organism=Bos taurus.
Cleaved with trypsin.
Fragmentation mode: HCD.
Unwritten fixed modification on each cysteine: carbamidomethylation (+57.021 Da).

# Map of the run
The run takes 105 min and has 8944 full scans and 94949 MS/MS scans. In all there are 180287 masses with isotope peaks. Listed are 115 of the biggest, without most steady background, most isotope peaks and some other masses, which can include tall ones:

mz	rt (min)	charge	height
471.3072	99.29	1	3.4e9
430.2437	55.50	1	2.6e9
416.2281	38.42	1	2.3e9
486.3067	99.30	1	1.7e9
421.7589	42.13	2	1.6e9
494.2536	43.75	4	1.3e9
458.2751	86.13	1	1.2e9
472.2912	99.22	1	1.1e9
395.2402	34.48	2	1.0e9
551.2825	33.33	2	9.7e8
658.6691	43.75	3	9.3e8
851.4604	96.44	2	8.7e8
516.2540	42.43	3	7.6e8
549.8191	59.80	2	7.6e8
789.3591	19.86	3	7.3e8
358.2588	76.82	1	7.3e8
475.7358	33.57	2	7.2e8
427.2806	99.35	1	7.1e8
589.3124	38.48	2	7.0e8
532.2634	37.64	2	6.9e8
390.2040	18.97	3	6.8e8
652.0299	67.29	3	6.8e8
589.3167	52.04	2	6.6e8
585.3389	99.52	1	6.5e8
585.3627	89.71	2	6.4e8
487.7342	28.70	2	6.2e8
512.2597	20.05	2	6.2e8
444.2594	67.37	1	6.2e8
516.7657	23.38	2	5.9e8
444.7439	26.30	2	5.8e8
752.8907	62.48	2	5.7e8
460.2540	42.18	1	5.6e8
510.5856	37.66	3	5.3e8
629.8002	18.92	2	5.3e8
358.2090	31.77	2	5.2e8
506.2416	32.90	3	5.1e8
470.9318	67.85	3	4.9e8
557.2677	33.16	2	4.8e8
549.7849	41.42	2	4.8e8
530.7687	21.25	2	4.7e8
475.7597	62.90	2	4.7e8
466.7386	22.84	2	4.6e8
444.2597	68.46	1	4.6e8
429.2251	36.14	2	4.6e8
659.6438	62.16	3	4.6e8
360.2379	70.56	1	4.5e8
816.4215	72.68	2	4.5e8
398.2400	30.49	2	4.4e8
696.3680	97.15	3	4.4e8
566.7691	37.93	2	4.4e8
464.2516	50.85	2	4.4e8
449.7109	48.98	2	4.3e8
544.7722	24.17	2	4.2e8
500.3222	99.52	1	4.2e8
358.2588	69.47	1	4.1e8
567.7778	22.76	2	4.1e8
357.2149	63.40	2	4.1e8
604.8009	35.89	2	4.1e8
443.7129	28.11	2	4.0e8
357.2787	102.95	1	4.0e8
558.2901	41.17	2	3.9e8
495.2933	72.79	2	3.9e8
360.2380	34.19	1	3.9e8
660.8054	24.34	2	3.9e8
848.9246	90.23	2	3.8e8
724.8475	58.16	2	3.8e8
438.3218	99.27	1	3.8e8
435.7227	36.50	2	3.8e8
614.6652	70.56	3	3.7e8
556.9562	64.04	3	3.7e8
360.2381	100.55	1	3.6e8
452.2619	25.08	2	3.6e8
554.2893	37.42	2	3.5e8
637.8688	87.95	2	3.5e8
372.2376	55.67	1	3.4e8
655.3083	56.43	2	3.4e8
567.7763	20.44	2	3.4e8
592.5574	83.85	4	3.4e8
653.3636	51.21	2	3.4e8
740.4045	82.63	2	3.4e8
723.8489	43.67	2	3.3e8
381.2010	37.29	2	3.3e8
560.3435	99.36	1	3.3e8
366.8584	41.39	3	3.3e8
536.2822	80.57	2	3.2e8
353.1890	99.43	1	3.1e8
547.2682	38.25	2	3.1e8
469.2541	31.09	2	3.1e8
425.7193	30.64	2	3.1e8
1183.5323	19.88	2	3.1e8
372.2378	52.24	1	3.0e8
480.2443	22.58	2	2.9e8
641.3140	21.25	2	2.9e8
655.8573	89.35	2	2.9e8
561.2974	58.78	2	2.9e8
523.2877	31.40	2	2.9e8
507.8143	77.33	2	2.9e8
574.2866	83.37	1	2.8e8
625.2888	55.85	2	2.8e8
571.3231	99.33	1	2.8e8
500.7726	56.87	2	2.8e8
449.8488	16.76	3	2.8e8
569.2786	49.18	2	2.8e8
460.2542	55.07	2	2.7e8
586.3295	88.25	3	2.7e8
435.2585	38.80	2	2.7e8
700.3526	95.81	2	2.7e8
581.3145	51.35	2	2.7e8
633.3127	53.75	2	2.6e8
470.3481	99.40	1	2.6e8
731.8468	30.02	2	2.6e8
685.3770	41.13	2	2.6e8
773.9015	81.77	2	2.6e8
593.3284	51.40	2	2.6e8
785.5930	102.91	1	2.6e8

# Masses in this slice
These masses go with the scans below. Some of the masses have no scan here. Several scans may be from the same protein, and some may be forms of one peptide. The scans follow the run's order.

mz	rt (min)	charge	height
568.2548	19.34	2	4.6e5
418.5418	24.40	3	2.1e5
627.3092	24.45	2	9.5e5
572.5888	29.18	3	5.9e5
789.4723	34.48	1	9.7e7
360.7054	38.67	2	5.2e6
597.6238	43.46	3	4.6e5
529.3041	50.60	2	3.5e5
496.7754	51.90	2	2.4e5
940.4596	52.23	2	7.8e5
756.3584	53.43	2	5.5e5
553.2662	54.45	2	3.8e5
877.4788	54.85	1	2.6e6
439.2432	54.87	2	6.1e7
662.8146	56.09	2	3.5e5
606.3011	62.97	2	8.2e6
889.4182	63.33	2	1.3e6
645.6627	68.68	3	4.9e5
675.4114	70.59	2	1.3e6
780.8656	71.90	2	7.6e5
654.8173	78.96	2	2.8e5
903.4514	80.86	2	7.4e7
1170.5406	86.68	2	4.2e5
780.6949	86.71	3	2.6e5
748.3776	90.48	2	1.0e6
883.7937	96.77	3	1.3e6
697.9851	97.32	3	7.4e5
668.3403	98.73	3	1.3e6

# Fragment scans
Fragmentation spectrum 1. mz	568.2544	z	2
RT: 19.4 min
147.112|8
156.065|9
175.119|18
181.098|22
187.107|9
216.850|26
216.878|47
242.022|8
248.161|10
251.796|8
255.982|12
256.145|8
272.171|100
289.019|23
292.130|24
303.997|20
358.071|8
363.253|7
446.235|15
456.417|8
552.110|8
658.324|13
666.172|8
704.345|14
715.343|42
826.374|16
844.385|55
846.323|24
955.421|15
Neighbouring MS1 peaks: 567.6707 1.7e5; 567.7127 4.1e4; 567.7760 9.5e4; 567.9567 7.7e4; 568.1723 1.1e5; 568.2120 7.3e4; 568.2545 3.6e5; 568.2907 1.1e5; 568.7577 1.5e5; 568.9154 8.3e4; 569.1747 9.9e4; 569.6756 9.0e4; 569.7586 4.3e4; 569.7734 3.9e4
Hits:
1. YQEGPDAAER [very strong, 99%]
Annotated peaks:
m/z 844.385: y8
m/z 715.343: y7
m/z 292.130: b2
m/z 175.119: y1
m/z 826.374: y8-H2O
m/z 446.235: y4
m/z 955.421: y9-NH3
m/z 658.324: y6

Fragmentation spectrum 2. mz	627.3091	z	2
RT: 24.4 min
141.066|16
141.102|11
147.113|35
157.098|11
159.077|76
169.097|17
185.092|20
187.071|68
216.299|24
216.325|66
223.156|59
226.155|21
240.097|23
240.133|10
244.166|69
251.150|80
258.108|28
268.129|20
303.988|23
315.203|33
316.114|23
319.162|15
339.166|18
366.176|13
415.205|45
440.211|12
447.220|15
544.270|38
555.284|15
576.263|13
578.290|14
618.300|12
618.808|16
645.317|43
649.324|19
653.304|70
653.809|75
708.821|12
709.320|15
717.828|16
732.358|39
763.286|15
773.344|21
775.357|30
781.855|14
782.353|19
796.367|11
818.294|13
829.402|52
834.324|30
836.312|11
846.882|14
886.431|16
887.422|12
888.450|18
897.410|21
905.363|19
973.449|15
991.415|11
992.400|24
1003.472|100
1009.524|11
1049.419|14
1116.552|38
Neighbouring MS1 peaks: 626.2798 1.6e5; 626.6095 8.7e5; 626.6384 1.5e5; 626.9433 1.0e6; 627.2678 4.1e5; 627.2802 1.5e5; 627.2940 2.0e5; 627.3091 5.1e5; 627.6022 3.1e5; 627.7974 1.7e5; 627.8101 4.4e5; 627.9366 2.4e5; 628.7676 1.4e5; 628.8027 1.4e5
Hits:
1. HLDIAQEQGDK [very strong, 99%]
Annotated peaks:
m/z 1003.472: y9
m/z 251.150: b2
m/z 223.156: a2
m/z 1116.552: y10
m/z 147.113: y1
m/z 775.357: y7
m/z 888.450: y8
m/z 319.162: y3
m/z 447.220: y4
m/z 576.263: y5
m/z 366.176: b3
m/z 618.300: parent-H2O^2

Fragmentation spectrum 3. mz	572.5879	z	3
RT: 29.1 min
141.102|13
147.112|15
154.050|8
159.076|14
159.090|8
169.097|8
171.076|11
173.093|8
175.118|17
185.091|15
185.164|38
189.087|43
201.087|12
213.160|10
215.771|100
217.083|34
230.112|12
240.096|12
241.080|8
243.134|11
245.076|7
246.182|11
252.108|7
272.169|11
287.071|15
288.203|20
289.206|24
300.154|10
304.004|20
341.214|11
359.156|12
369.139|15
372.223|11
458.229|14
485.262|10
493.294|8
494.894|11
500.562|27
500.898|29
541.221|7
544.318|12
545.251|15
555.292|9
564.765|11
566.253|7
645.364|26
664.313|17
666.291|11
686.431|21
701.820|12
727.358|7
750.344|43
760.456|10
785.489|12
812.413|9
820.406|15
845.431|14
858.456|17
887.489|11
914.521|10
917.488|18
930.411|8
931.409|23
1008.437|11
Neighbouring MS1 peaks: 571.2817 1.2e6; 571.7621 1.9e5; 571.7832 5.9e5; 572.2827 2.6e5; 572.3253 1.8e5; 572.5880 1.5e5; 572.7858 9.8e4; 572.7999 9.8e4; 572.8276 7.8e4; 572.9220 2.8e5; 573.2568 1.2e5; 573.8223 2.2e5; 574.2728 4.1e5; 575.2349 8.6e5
Hits:
1. SEPAWHDQDETSSVK [strong, 90%]
Annotated peaks:
m/z 750.344: y13^2
m/z 189.087: a2
m/z 217.083: b2
m/z 500.898: y13^3 iso1
m/z 500.562: y13^3
m/z 147.112: y1
m/z 701.820: y12^2
m/z 666.291: y11^2
m/z 246.182: y2
m/z 1008.437: y9
m/z 159.090: Imm-W

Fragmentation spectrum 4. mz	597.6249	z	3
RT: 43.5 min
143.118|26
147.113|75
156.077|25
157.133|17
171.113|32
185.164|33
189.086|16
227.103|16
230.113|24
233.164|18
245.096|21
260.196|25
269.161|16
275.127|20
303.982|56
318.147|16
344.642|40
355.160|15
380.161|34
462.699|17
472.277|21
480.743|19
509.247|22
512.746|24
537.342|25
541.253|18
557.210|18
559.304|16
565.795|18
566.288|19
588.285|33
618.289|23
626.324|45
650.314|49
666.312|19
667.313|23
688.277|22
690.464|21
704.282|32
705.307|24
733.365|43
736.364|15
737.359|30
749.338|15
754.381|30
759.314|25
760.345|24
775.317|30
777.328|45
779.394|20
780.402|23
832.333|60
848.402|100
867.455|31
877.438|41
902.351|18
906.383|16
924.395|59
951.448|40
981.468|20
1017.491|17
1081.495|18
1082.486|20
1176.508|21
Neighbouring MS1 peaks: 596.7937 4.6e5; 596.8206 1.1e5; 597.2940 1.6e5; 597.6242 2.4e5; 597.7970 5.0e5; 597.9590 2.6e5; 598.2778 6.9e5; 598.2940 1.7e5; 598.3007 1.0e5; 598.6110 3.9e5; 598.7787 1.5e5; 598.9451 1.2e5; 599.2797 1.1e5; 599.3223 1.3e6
Hits:
1. HHSDAGTAFIQTQQLH [strong, 90%]
Annotated peaks:
m/z 924.395: b9
m/z 777.328: b8
m/z 626.324: y5
m/z 344.642: b7-H2O^2
m/z 380.161: b8-H2O^2
m/z 867.455: y7
m/z 754.381: y6
m/z 737.359: y6-NH3
m/z 759.314: b8-H2O
m/z 156.077: y1
m/z 230.113: internal AGT
m/z 688.277: b7-H2O
m/z 275.127: b2
m/z 462.699: b9^2
m/z 269.161: y2
m/z 906.383: b9-H2O
m/z 736.364: y6-H2O

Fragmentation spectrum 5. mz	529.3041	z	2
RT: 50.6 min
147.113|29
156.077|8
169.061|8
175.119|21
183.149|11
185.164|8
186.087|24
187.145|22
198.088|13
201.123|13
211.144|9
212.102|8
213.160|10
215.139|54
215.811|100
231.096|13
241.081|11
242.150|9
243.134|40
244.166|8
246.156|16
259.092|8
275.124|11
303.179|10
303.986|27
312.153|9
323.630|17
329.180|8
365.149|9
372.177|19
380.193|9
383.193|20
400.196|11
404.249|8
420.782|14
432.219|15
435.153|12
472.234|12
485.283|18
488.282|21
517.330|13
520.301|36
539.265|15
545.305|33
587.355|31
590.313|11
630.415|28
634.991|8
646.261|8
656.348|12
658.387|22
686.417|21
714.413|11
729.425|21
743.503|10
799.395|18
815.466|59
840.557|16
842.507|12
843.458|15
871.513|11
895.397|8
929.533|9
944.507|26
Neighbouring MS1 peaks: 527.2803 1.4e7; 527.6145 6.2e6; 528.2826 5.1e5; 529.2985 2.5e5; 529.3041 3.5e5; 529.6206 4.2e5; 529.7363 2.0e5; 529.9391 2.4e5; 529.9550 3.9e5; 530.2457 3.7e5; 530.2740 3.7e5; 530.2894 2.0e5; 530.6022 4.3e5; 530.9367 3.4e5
Hits:
1. QSLALIEQR [very strong, 99%]
Annotated peaks:
m/z 520.301: parent-H2O^2
m/z 545.305: y4
m/z 658.387: y5
m/z 729.425: y6
m/z 175.119: y1
m/z 383.193: b4-NH3
m/z 432.219: y3
m/z 198.088: b2-H2O
m/z 842.507: y7
m/z 303.179: y2
m/z 929.533: y8
m/z 312.153: b3-NH3
m/z 329.180: b3

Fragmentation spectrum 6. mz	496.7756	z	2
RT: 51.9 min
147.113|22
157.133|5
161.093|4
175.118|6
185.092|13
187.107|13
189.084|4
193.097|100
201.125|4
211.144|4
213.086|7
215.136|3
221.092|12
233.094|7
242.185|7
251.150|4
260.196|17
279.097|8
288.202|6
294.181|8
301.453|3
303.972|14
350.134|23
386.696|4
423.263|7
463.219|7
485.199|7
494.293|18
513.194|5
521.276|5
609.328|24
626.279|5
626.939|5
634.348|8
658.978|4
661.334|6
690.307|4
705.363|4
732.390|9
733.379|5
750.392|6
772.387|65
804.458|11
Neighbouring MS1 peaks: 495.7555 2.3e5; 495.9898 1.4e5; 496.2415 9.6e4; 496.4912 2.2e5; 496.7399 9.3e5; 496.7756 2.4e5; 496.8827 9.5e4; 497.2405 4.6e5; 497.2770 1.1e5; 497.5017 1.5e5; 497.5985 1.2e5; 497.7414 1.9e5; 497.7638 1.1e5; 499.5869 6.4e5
Hits:
1. TSGLITCLK [moderate, 75%]
2. something else [very weak, 25%]
Annotated peaks:
m/z 147.113: y1
m/z 260.196: y2
m/z 804.458: y7
m/z 634.348: y5
m/z 242.185: y2-H2O
m/z 521.276: y4
m/z 189.084: b2
m/z 161.093: a2

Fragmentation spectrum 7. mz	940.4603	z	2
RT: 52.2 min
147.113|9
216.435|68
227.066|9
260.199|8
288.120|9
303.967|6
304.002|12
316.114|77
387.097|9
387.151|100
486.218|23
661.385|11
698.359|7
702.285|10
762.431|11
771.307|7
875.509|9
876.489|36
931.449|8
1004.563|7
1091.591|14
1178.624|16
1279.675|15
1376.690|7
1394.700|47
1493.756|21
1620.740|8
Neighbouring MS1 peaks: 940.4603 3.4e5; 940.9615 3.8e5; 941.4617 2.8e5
Hits:
1. EGEAVEAIVEESETFIK [strong, 90%]
Annotated peaks:
m/z 387.151: b4
m/z 316.114: b3
m/z 1394.700: y12
m/z 486.218: b5
m/z 1493.756: y13
m/z 288.120: a3
m/z 147.113: y1
m/z 260.199: y2
m/z 1620.740: b15
m/z 931.449: parent-H2O^2
m/z 1376.690: y12-H2O

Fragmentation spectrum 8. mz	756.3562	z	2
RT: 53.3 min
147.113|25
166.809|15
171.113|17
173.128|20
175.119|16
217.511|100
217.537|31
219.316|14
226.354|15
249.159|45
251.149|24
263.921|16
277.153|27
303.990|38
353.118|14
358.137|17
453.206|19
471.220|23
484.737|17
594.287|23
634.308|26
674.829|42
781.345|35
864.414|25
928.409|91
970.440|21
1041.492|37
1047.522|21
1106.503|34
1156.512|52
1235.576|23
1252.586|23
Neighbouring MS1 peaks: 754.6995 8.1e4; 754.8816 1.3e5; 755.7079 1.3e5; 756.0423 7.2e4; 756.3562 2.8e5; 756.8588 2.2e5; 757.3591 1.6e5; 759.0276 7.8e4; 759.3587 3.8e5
Hits:
1. LGGQDIFM(ox)TEEQK [very strong, 99%]
Annotated peaks:
m/z 928.409: y7
m/z 1156.512: y9
m/z 1041.492: y8
m/z 781.345: y6
m/z 634.308: y5
m/z 864.414: y7-CH4SO
m/z 147.113: y1
m/z 471.220: b5
m/z 453.206: b5-H2O
m/z 358.137: internal GGQD
m/z 171.113: b2

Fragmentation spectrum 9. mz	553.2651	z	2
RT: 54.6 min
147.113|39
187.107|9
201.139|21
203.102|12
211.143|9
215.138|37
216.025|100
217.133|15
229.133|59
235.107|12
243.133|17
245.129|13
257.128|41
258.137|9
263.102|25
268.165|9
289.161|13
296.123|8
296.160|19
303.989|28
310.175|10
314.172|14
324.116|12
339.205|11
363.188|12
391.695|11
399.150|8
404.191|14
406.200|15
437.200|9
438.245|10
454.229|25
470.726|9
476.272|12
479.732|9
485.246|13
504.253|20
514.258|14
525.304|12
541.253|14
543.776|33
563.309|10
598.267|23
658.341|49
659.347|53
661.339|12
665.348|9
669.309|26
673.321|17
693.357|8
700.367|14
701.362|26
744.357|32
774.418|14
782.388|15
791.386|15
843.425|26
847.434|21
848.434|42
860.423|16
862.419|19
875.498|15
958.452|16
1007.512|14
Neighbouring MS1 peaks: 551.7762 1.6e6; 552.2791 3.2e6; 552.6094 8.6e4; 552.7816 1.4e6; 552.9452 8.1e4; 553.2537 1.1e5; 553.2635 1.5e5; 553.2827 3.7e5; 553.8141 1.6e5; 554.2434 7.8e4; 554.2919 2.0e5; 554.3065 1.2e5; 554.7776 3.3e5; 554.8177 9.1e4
Hits:
1. FDVAAEYYK [very strong, 99%]
Annotated peaks:
m/z 147.113: y1
m/z 744.357: y6
m/z 843.425: y7
m/z 263.102: b2
m/z 673.321: y5
m/z 958.452: y8
m/z 235.107: a2
m/z 310.175: y2
m/z 479.732: y8^2
m/z 470.726: y8-H2O^2

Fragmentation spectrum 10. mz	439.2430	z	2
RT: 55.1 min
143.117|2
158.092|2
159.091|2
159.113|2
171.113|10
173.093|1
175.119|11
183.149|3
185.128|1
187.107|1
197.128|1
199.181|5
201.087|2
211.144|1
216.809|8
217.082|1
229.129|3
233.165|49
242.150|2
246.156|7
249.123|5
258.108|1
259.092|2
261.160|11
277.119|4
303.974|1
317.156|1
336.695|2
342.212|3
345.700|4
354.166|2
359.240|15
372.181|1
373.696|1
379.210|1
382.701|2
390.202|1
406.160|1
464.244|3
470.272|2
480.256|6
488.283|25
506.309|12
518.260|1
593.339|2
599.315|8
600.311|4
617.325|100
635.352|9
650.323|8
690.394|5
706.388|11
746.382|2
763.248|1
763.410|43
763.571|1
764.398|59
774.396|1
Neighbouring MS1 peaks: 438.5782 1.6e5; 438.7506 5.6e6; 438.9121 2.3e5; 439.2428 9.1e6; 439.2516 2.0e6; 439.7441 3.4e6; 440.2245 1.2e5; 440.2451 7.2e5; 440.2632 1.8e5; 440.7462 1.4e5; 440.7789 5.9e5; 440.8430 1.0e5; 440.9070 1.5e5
Hits:
1. LFEELAR [very strong, 99%]
Annotated peaks:
m/z 617.325: y5
m/z 764.398: y6
m/z 233.165: a2
m/z 488.283: y4
m/z 359.240: y3
m/z 175.119: y1
m/z 261.160: b2
m/z 599.315: y5-H2O
m/z 246.156: y2
m/z 249.123: internal FE-CO
m/z 277.119: internal FE
m/z 229.129: y2-NH3
m/z 342.212: y3-NH3
m/z 158.092: y1-NH3
m/z 382.701: y6^2
m/z 259.092: internal EE
m/z 470.272: y4-H2O
m/z 746.382: y6-H2O
m/z 390.202: b3
m/z 406.160: internal FEE
m/z 373.696: y6-H2O^2
m/z 185.128: internal LA
Likely co-fragmented peptide: IGAEFLAR [z=2] - b2 171.113, b3 242.150, y4 506.309, b5 518.260, y5 635.352, y6 706.388, y7 763.410

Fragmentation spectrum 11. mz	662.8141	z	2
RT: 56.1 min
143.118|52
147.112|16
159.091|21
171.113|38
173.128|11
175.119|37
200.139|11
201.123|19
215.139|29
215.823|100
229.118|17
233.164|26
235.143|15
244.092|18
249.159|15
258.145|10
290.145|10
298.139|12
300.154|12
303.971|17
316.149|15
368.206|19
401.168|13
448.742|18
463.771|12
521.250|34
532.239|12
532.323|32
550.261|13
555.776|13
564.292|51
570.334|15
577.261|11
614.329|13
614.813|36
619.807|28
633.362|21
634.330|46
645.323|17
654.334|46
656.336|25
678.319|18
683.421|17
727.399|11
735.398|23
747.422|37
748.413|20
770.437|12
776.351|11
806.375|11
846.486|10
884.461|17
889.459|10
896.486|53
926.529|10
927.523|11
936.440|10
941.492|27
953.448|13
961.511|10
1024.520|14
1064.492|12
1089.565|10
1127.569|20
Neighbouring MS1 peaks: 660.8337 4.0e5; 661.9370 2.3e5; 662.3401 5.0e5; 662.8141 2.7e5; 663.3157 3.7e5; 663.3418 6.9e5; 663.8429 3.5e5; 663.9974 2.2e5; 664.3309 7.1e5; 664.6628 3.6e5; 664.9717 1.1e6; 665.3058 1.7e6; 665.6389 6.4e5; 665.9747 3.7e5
Hits:
1. ELEFQQM(ox)LDR [strong, 90%]
Annotated peaks:
m/z 175.119: y1
m/z 215.139: a2
m/z 678.319: y5
m/z 953.448: y7
m/z 550.261: y4
m/z 806.375: y6
m/z 290.145: y2

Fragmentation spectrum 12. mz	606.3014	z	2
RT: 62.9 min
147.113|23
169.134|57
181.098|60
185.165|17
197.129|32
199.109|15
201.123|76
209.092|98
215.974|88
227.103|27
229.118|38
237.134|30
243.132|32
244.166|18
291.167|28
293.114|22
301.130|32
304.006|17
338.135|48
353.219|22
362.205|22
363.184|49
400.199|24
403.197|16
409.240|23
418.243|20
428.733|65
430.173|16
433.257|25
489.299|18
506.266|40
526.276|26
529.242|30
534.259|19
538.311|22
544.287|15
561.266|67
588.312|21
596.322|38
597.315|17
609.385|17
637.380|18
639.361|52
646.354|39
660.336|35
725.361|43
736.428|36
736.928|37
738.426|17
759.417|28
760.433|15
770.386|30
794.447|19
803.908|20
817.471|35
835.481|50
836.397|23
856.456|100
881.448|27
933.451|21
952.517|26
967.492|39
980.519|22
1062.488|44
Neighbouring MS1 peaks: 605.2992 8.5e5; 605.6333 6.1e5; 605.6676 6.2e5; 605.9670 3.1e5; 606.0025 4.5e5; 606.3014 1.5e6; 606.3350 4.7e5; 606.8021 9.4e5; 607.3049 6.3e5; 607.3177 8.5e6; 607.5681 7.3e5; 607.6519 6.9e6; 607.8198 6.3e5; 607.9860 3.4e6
Hits:
1. EPEPVVHYEI [very strong, 99%]
Annotated peaks:
m/z 856.456: y7
m/z 209.092: b2-H2O
m/z 561.266: y4
m/z 428.733: y7^2
m/z 338.135: b3-H2O
m/z 1062.488: b9-H2O
m/z 725.361: internal PVVHYE
m/z 967.492: y8-H2O
m/z 596.322: internal PVVHY
m/z 660.336: y5
m/z 243.132: y2-H2O
m/z 770.386: b7-H2O
m/z 529.242: internal VHYE
m/z 227.103: b2
m/z 433.257: internal PVVH
m/z 400.199: internal VHY
m/z 933.451: b8-H2O
m/z 534.259: b5-H2O
m/z 430.173: internal HYE
m/z 199.109: a2
Likely co-fragmented peptide: DLDPARVNVPVIGGHAGK [z=3] - y1 147.113, b2 229.118, y6 526.276, y7 639.361, y8 738.426, y9 835.481, b8 881.448, b9 980.519

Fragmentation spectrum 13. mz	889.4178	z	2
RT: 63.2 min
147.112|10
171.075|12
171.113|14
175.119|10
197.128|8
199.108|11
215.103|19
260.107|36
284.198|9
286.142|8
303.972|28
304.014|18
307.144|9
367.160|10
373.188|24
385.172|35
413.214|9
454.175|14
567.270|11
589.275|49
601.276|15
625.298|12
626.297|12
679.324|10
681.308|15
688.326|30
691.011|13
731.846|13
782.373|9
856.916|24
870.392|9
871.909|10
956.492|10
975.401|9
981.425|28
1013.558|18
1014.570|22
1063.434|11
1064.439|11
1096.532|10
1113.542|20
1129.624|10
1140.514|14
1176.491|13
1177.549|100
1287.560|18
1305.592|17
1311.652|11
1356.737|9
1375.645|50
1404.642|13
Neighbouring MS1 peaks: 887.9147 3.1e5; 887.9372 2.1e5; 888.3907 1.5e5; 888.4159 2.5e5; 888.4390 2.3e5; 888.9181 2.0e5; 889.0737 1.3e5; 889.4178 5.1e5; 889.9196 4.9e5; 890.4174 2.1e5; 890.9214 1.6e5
Hits:
1. VDTSPTPVNWNLM(ox)CK [very strong, 99%]
Annotated peaks:
m/z 1177.549: y9
m/z 1375.645: y11
m/z 589.275: y9^2
m/z 385.172: b4-H2O
m/z 688.326: y11^2
m/z 981.425: y7
m/z 1113.542: y9-CH4SO
m/z 215.103: b2
m/z 681.308: y5
m/z 601.276: b6
m/z 454.175: y3
m/z 171.113: internal PT-CO
m/z 731.846: y12^2
m/z 199.108: internal PT
m/z 567.270: y4
m/z 1311.652: y11-CH4SO
m/z 147.112: y1
m/z 679.324: y11-H2O^2
m/z 307.144: y2
m/z 782.373: y13^2
m/z 197.128: internal PV
m/z 286.142: internal TSP

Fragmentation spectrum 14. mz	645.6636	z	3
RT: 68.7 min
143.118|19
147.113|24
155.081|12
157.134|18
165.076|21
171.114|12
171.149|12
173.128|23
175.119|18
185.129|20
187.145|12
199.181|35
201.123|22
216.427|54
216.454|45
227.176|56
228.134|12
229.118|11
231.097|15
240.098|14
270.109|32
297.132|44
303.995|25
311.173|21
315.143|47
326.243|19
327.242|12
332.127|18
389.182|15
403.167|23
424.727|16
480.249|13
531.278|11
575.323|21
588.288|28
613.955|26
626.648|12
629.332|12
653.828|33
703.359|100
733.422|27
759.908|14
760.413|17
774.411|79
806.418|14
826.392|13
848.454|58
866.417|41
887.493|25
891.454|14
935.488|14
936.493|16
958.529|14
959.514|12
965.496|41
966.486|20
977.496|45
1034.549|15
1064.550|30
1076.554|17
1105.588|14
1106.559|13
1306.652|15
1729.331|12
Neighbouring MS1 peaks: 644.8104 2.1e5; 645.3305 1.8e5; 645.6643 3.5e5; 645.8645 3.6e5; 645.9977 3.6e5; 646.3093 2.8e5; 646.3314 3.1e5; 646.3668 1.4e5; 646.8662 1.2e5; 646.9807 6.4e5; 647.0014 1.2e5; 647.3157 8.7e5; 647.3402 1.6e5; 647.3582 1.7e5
Hits:
1. GPDFLVTEVEN(deam)GGSLGSKK [very strong, 99%]
Annotated peaks:
m/z 703.359: y14^2
m/z 848.454: y9
m/z 977.496: y10
m/z 653.828: y13^2
m/z 270.109: b3
m/z 733.422: y8
m/z 147.113: y1
m/z 1076.554: y11
m/z 760.413: y15^2 iso1
m/z 424.727: y9^2
m/z 1306.652: y13
m/z 759.908: y15^2
m/z 480.249: y10-H2O^2
m/z 629.332: b6
m/z 155.081: b2

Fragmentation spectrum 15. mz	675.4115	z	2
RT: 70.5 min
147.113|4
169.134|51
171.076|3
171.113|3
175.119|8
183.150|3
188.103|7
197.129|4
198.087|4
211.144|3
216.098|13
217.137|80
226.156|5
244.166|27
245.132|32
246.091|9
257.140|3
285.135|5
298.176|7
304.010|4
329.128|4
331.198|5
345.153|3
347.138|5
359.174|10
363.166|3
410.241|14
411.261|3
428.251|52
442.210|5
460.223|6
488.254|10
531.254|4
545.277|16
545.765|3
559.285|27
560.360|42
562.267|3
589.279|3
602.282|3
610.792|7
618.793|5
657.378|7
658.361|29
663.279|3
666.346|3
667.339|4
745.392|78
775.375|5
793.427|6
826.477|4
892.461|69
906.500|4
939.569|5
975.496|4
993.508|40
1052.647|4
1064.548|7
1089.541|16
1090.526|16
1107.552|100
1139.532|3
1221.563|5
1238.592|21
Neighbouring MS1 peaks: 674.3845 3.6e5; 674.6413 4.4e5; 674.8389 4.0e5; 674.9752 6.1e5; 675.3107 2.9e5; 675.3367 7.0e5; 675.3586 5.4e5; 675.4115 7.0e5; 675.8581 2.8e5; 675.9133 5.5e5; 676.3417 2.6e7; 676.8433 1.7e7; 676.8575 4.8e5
Hits:
1. TPVILNGQAVLPK [strong, 90%]
Annotated peaks:
m/z 244.166: y2
m/z 298.176: b3
m/z 939.569: y9
m/z 226.156: y2-H2O
m/z 1052.647: y10
m/z 147.113: y1
m/z 826.477: y8
m/z 171.113: a2
m/z 411.261: b4
Likely co-fragmented peptide: IMNTFSVMPSPK [z=2] - b2 245.132, y3 331.198, b3 359.174, y4 428.251, b4 460.223, y6 658.361, y7 745.392, y8 892.461, y9 993.508, y10 1107.552, y11 1238.592

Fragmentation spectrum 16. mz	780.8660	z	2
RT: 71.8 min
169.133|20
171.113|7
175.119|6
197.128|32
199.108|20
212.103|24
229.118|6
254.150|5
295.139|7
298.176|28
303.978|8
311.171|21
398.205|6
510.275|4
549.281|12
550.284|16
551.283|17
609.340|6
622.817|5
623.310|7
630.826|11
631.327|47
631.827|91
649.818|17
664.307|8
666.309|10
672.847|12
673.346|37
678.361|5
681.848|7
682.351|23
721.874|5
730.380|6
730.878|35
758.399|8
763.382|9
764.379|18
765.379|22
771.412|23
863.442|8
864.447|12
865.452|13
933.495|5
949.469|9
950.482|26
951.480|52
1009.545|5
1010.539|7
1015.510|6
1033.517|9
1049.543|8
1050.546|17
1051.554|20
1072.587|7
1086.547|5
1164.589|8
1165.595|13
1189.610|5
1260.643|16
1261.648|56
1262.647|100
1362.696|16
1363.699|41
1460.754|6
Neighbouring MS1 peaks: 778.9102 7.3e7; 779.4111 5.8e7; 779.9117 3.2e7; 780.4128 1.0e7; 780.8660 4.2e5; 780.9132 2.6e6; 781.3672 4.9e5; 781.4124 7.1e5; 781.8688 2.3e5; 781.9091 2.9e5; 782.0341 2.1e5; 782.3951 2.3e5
Hits:
1. FDPDATQFIEYSK [strong, 90%]
Annotated peaks:
m/z 649.818: y11^2
m/z 1015.510: y8
m/z 1086.547: y9

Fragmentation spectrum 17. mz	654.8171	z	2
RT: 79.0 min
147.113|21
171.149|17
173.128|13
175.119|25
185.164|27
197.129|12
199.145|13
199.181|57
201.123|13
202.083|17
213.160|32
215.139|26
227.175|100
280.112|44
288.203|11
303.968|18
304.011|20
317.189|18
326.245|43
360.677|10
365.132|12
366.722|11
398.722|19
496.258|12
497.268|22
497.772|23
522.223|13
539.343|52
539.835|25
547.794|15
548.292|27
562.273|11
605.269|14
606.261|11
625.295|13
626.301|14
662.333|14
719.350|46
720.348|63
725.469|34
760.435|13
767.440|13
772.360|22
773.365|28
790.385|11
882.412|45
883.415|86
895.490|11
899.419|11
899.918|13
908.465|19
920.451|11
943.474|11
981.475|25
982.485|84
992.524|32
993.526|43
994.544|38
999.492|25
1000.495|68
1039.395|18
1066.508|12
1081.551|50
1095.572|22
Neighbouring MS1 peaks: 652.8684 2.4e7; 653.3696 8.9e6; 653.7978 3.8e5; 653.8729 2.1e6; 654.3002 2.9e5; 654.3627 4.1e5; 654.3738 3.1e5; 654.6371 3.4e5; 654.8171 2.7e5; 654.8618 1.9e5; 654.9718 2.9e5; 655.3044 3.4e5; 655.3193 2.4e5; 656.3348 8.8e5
Against scan 11, this peptide measures about 15.99 Da lighter. Shared peaks include scan 11's y1. Moved by the same mass: scan 11's y5 to 662.333, y6 to 790.385.
Hits:
1. ELEFQQMLDR [strong, 90%]
Annotated peaks:
m/z 773.365: y6-NH3
m/z 215.139: a2
m/z 175.119: y1
m/z 662.333: y5
m/z 1066.508: y8
m/z 790.385: y6

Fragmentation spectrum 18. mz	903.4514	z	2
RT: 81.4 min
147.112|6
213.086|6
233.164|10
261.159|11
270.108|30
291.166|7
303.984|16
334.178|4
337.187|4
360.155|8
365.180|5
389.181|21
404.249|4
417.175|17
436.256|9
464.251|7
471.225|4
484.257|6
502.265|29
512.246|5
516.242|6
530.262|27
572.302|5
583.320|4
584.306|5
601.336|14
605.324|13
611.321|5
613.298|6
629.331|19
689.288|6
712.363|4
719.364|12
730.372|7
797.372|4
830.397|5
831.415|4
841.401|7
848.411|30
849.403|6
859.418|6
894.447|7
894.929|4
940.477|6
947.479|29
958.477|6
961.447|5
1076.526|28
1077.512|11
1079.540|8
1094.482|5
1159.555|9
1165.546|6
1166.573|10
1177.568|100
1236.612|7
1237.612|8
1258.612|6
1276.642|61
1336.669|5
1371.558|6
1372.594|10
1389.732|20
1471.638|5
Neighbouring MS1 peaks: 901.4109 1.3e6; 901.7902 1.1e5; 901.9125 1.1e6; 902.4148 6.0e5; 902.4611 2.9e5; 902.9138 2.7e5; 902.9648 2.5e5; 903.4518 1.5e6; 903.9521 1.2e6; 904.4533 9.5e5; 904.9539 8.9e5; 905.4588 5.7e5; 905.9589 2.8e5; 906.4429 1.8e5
Compared with scan 14, this peptide measures about 129.08 Da lighter. Recurring here: that scan's b3, b6 and y1. Shifted by that mass: that scan's y9 to 719.364 (y8 here), y10 to 848.411 (y9 here), y11 to 947.479 (y10 here), y13 to 1177.568 (y12 here).
Hits:
1. GPDFLVTEVENGGSLGSK [very strong, 99%]
Annotated peaks:
m/z 1177.568: y12
m/z 1276.642: y13
m/z 848.411: y9
m/z 270.108: b3
m/z 502.265: a5
m/z 947.479: y10
m/z 1076.526: y11
m/z 530.262: b5
m/z 389.181: a4
m/z 1389.732: y14
m/z 629.331: b6
m/z 417.175: b4
m/z 601.336: a6
m/z 605.324: y7
m/z 719.364: y8
m/z 261.159: internal FL
m/z 233.164: internal FL-CO
m/z 1159.555: y12-H2O
m/z 360.155: internal PDF
m/z 291.166: y3
m/z 730.372: b7
m/z 841.401: b8-H2O
m/z 894.447: parent-H2O^2
m/z 213.086: internal PD
m/z 940.477: b9-H2O
m/z 958.477: b9
m/z 859.418: b8
m/z 1258.612: b12
m/z 147.112: y1
m/z 830.397: y9-H2O
m/z 611.321: b6-H2O
m/z 512.246: b5-H2O
m/z 894.929: parent-NH3^2
m/z 712.363: b7-H2O
m/z 404.249: y4

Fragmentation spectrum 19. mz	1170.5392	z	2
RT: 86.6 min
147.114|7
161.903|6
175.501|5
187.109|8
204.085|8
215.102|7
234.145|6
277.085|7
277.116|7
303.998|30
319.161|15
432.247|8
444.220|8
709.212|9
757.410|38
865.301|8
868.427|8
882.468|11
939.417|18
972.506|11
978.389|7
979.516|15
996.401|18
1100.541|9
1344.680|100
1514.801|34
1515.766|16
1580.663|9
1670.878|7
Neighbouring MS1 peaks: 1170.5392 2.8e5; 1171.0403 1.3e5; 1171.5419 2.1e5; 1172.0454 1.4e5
Hits:
1. EM(ox)YDDGVGLPFQSQPDLIGDK [very strong, 99%]
Annotated peaks:
m/z 1344.680: y12
m/z 757.410: y7
m/z 1514.801: y14
m/z 996.401: b9
m/z 319.161: y3
m/z 972.506: y9
m/z 709.212: b6-H2O
m/z 432.247: y4
m/z 865.301: b8-H2O
m/z 277.085: b2
m/z 147.114: y1
m/z 978.389: b9-H2O
m/z 1670.878: y16

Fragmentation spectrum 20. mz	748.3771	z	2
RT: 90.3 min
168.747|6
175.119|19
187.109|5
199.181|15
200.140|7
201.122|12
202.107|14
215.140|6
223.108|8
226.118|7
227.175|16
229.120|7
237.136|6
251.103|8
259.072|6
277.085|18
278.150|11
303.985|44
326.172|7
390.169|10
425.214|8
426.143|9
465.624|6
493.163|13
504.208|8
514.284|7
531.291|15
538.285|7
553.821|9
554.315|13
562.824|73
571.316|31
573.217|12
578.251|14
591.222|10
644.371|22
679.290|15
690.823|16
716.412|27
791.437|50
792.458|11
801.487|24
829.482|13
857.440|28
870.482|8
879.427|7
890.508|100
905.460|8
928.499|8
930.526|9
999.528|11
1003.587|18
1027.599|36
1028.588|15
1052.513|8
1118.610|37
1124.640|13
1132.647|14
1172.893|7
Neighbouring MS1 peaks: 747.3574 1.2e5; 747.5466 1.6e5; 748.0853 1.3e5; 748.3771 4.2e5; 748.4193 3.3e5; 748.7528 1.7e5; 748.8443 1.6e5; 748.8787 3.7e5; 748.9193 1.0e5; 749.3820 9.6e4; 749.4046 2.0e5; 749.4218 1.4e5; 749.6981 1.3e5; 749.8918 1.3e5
Hits:
1. SEM(ox)EIVFLENLR [very strong, 99%]
Annotated peaks:
m/z 890.508: y7
m/z 791.437: y6
m/z 644.371: y5
m/z 175.119: y1
m/z 1003.587: y8
m/z 531.291: y4
m/z 1132.647: y9
m/z 493.163: b4
m/z 390.169: internal M(ox)EI

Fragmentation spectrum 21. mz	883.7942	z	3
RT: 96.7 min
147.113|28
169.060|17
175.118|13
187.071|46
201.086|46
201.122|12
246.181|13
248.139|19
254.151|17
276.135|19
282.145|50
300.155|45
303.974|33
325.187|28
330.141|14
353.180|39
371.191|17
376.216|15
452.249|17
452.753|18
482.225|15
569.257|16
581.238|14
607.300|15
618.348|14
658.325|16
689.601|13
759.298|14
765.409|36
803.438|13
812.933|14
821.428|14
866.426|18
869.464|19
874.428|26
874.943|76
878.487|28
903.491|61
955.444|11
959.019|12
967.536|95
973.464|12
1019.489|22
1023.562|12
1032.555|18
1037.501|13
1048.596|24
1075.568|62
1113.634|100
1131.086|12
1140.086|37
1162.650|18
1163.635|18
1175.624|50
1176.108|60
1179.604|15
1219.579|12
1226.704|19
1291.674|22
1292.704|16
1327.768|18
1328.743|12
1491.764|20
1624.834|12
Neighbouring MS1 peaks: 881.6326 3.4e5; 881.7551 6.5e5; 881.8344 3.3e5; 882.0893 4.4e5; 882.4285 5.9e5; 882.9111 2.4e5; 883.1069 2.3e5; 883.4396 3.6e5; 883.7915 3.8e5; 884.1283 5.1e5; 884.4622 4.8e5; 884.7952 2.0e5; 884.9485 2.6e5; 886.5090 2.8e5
Hits:
1. EGLAESEPVICHTLPLPEGFQVVK [very strong, 99%]
Annotated peaks:
m/z 1113.634: y10
m/z 967.536: y17^2
m/z 1075.568: y19^2
m/z 903.491: y8
m/z 282.145: b3-H2O
m/z 201.086: internal AE
m/z 187.071: b2
m/z 300.155: b3
m/z 353.180: b4-H2O
m/z 1140.086: y20^2
m/z 147.113: y1
m/z 869.464: y15^2
m/z 248.139: internal FQ-CO
m/z 1226.704: y11
m/z 276.135: internal FQ
m/z 452.753: y8^2 iso1
m/z 1327.768: y12
m/z 169.060: b2-H2O
m/z 371.191: b4
m/z 452.249: y8^2
m/z 569.257: b6-H2O
m/z 607.300: internal PVICH
m/z 482.225: b5-H2O
m/z 812.933: y14^2
m/z 246.181: y2
m/z 959.019: y17-NH3^2
m/z 1624.834: y14
m/z 1131.086: y20-H2O^2

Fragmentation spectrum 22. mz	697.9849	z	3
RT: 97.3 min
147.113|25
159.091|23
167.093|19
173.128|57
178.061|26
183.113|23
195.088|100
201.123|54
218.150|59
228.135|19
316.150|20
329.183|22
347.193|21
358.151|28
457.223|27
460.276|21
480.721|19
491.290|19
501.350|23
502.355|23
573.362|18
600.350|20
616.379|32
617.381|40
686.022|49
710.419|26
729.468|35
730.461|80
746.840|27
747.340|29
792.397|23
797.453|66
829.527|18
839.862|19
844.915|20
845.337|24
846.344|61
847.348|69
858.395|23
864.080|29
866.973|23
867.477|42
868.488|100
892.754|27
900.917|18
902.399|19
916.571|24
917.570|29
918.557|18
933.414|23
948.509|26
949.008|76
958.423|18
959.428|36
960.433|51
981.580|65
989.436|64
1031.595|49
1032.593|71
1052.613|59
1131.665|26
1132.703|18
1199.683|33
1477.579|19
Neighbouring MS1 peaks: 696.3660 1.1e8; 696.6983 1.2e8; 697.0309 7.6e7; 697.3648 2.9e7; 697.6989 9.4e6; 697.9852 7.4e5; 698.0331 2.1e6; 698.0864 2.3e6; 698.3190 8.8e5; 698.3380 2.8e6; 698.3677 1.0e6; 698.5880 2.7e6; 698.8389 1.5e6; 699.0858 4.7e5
Hits:
1. LNWGEPMHWDLDM(ox)YIR [weak, 55%]
2. LNWGEPM(ox)HWDLDMYIR [very weak, 35%]
Localization is not certain.
Annotated peaks under the best match:
m/z 959.428: b15^2
m/z 747.340: y11^2 iso1
m/z 746.840: y11^2
m/z 159.091: Imm-W
m/z 228.135: b2
m/z 839.862: y13^2
Likely co-fragmented peptide: LSDVDRDGMLDDEEFALASHLIEAK [z=4] - y1 147.113, b2 201.123, y2 218.150, b3 316.150, y3 347.193, y4 460.276, y5 573.362, y6 710.419, y7 797.453, b8 858.395, y8 868.488, b9 989.436, y10 1052.613, y11 1199.683

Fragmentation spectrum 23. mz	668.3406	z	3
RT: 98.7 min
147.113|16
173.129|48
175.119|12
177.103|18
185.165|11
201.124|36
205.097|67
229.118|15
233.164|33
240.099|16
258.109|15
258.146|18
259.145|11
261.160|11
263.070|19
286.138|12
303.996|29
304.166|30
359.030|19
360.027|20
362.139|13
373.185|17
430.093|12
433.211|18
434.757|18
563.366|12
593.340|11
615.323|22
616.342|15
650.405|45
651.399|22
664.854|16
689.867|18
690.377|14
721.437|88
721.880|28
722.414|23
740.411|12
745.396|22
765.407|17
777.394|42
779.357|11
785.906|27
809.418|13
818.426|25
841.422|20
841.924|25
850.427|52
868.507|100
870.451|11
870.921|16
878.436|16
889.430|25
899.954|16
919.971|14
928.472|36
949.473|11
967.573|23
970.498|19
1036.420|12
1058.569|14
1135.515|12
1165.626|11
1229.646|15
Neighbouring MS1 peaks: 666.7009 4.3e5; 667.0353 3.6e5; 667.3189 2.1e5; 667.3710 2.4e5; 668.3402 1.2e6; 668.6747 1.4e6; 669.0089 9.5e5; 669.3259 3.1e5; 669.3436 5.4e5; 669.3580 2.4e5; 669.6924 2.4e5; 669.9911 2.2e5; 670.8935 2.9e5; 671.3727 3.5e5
Hits:
1. FGVEQNVDM(ox)VFASFIRK [very strong, 99%]
Annotated peaks:
m/z 868.507: y7
m/z 721.437: y6
m/z 205.097: b2
m/z 850.427: y14^2
m/z 650.405: y5
m/z 777.394: y13-NH3^2
m/z 928.472: y16^2
m/z 201.124: internal VE-CO
m/z 233.164: internal FI-CO
m/z 304.166: b3
m/z 721.880: y12^2
m/z 785.906: y13^2
m/z 818.426: y14-CH4SO^2
m/z 841.924: y14-NH3^2
m/z 967.573: y8
m/z 615.323: y10^2
m/z 841.422: y14-H2O^2
m/z 263.070: internal DM(ox)
m/z 433.211: b4
m/z 434.757: y7^2
m/z 177.103: a2
m/z 664.854: y11^2
m/z 899.954: y15^2
m/z 147.113: y1
m/z 240.099: internal EQ-H2O
m/z 1229.646: y10
m/z 258.109: internal EQ
m/z 229.118: internal VE
m/z 919.971: y16-NH3^2
m/z 362.139: internal VDM(ox)
m/z 563.366: y4
m/z 286.138: internal GVE
m/z 1135.515: b10
m/z 261.160: internal FI

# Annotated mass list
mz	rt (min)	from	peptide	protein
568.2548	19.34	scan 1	YQEGPDAAER	GPSM1
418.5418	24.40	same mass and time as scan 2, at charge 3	HLDIAQEQGDK	GPSM1
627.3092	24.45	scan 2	HLDIAQEQGDK	GPSM1
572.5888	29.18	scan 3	SEPAWHDQDETSSVK	LARP1
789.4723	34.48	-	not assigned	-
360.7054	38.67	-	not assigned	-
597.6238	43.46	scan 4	HHSDAGTAFIQTQQLH	PKM
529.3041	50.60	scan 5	QSLALIEQR	SCN9A
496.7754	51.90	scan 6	TSGLITCLK (uncertain)	CFH, if the peptide is right
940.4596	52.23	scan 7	EGEAVEAIVEESETFIK	CTCF
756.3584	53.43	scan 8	LGGQDIFM(ox)TEEQK	SCN9A
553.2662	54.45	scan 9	FDVAAEYYK	GPSM1
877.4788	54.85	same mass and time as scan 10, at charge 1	LFEELAR	PKM
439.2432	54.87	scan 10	LFEELAR	PKM
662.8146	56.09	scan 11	ELEFQQM(ox)LDR	SCN9A
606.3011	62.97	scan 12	EPEPVVHYEI	NDUFB8
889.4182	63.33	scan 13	VDTSPTPVNWNLM(ox)CK	NDUFB8
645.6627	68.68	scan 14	GPDFLVTEVEN(deam)GGSLGSKK	PKM
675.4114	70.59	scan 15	TPVILNGQAVLPK	CFH
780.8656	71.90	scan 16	FDPDATQFIEYSK	SCN9A
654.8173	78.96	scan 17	ELEFQQMLDR	SCN9A
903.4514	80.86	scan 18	GPDFLVTEVENGGSLGSK	PKM
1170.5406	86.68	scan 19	EM(ox)YDDGVGLPFQSQPDLIGDK	OGA
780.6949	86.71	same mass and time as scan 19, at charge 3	EM(ox)YDDGVGLPFQSQPDLIGDK	OGA
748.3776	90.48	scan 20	SEM(ox)EIVFLENLR	HYI
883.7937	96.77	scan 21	EGLAESEPVICHTLPLPEGFQVVK	CTCF
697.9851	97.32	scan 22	LNWGEPMHWDLDM(ox)YIR (site uncertain)	NDUFB8
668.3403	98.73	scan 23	FGVEQNVDM(ox)VFASFIRK	PKM

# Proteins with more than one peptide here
- Scans 1, 2 and 9: 3 peptides of G-protein-signaling modulator 1 (GPSM1, A0A3Q1MKT3). These scans cover residues 164-174, 294-302 and 484-493 of its 705 residues.
- Scans 4, 10, 14, 18 and 23: 5 peptides of Pyruvate kinase (PKM, A0AAA9RXQ2). These scans cover residues 4-19, 189-207, 231-247 and 394-400 of its 531 residues.
- Scans 5, 8, 11, 16 and 17: 4 peptides of Sodium channel protein (SCN9A, M0QVY7). These scans cover residues 18-26, 419-428, 1466-1478 and 1788-1800 of its 1987 residues.
- Scans 7 and 21: 2 peptides of Transcriptional repressor CTCF (CTCF, Q08DH9). These scans cover residues 2-18 and 145-168 of its 727 residues.
- Scans 12, 13 and 22: 3 peptides of NADH dehydrogenase [ubiquinone] 1 beta subcomplex subunit 8, mitochondrial (NDUFB8, Q02372). These scans cover residues 99-114, 117-131 and 177-186 of its 186 residues.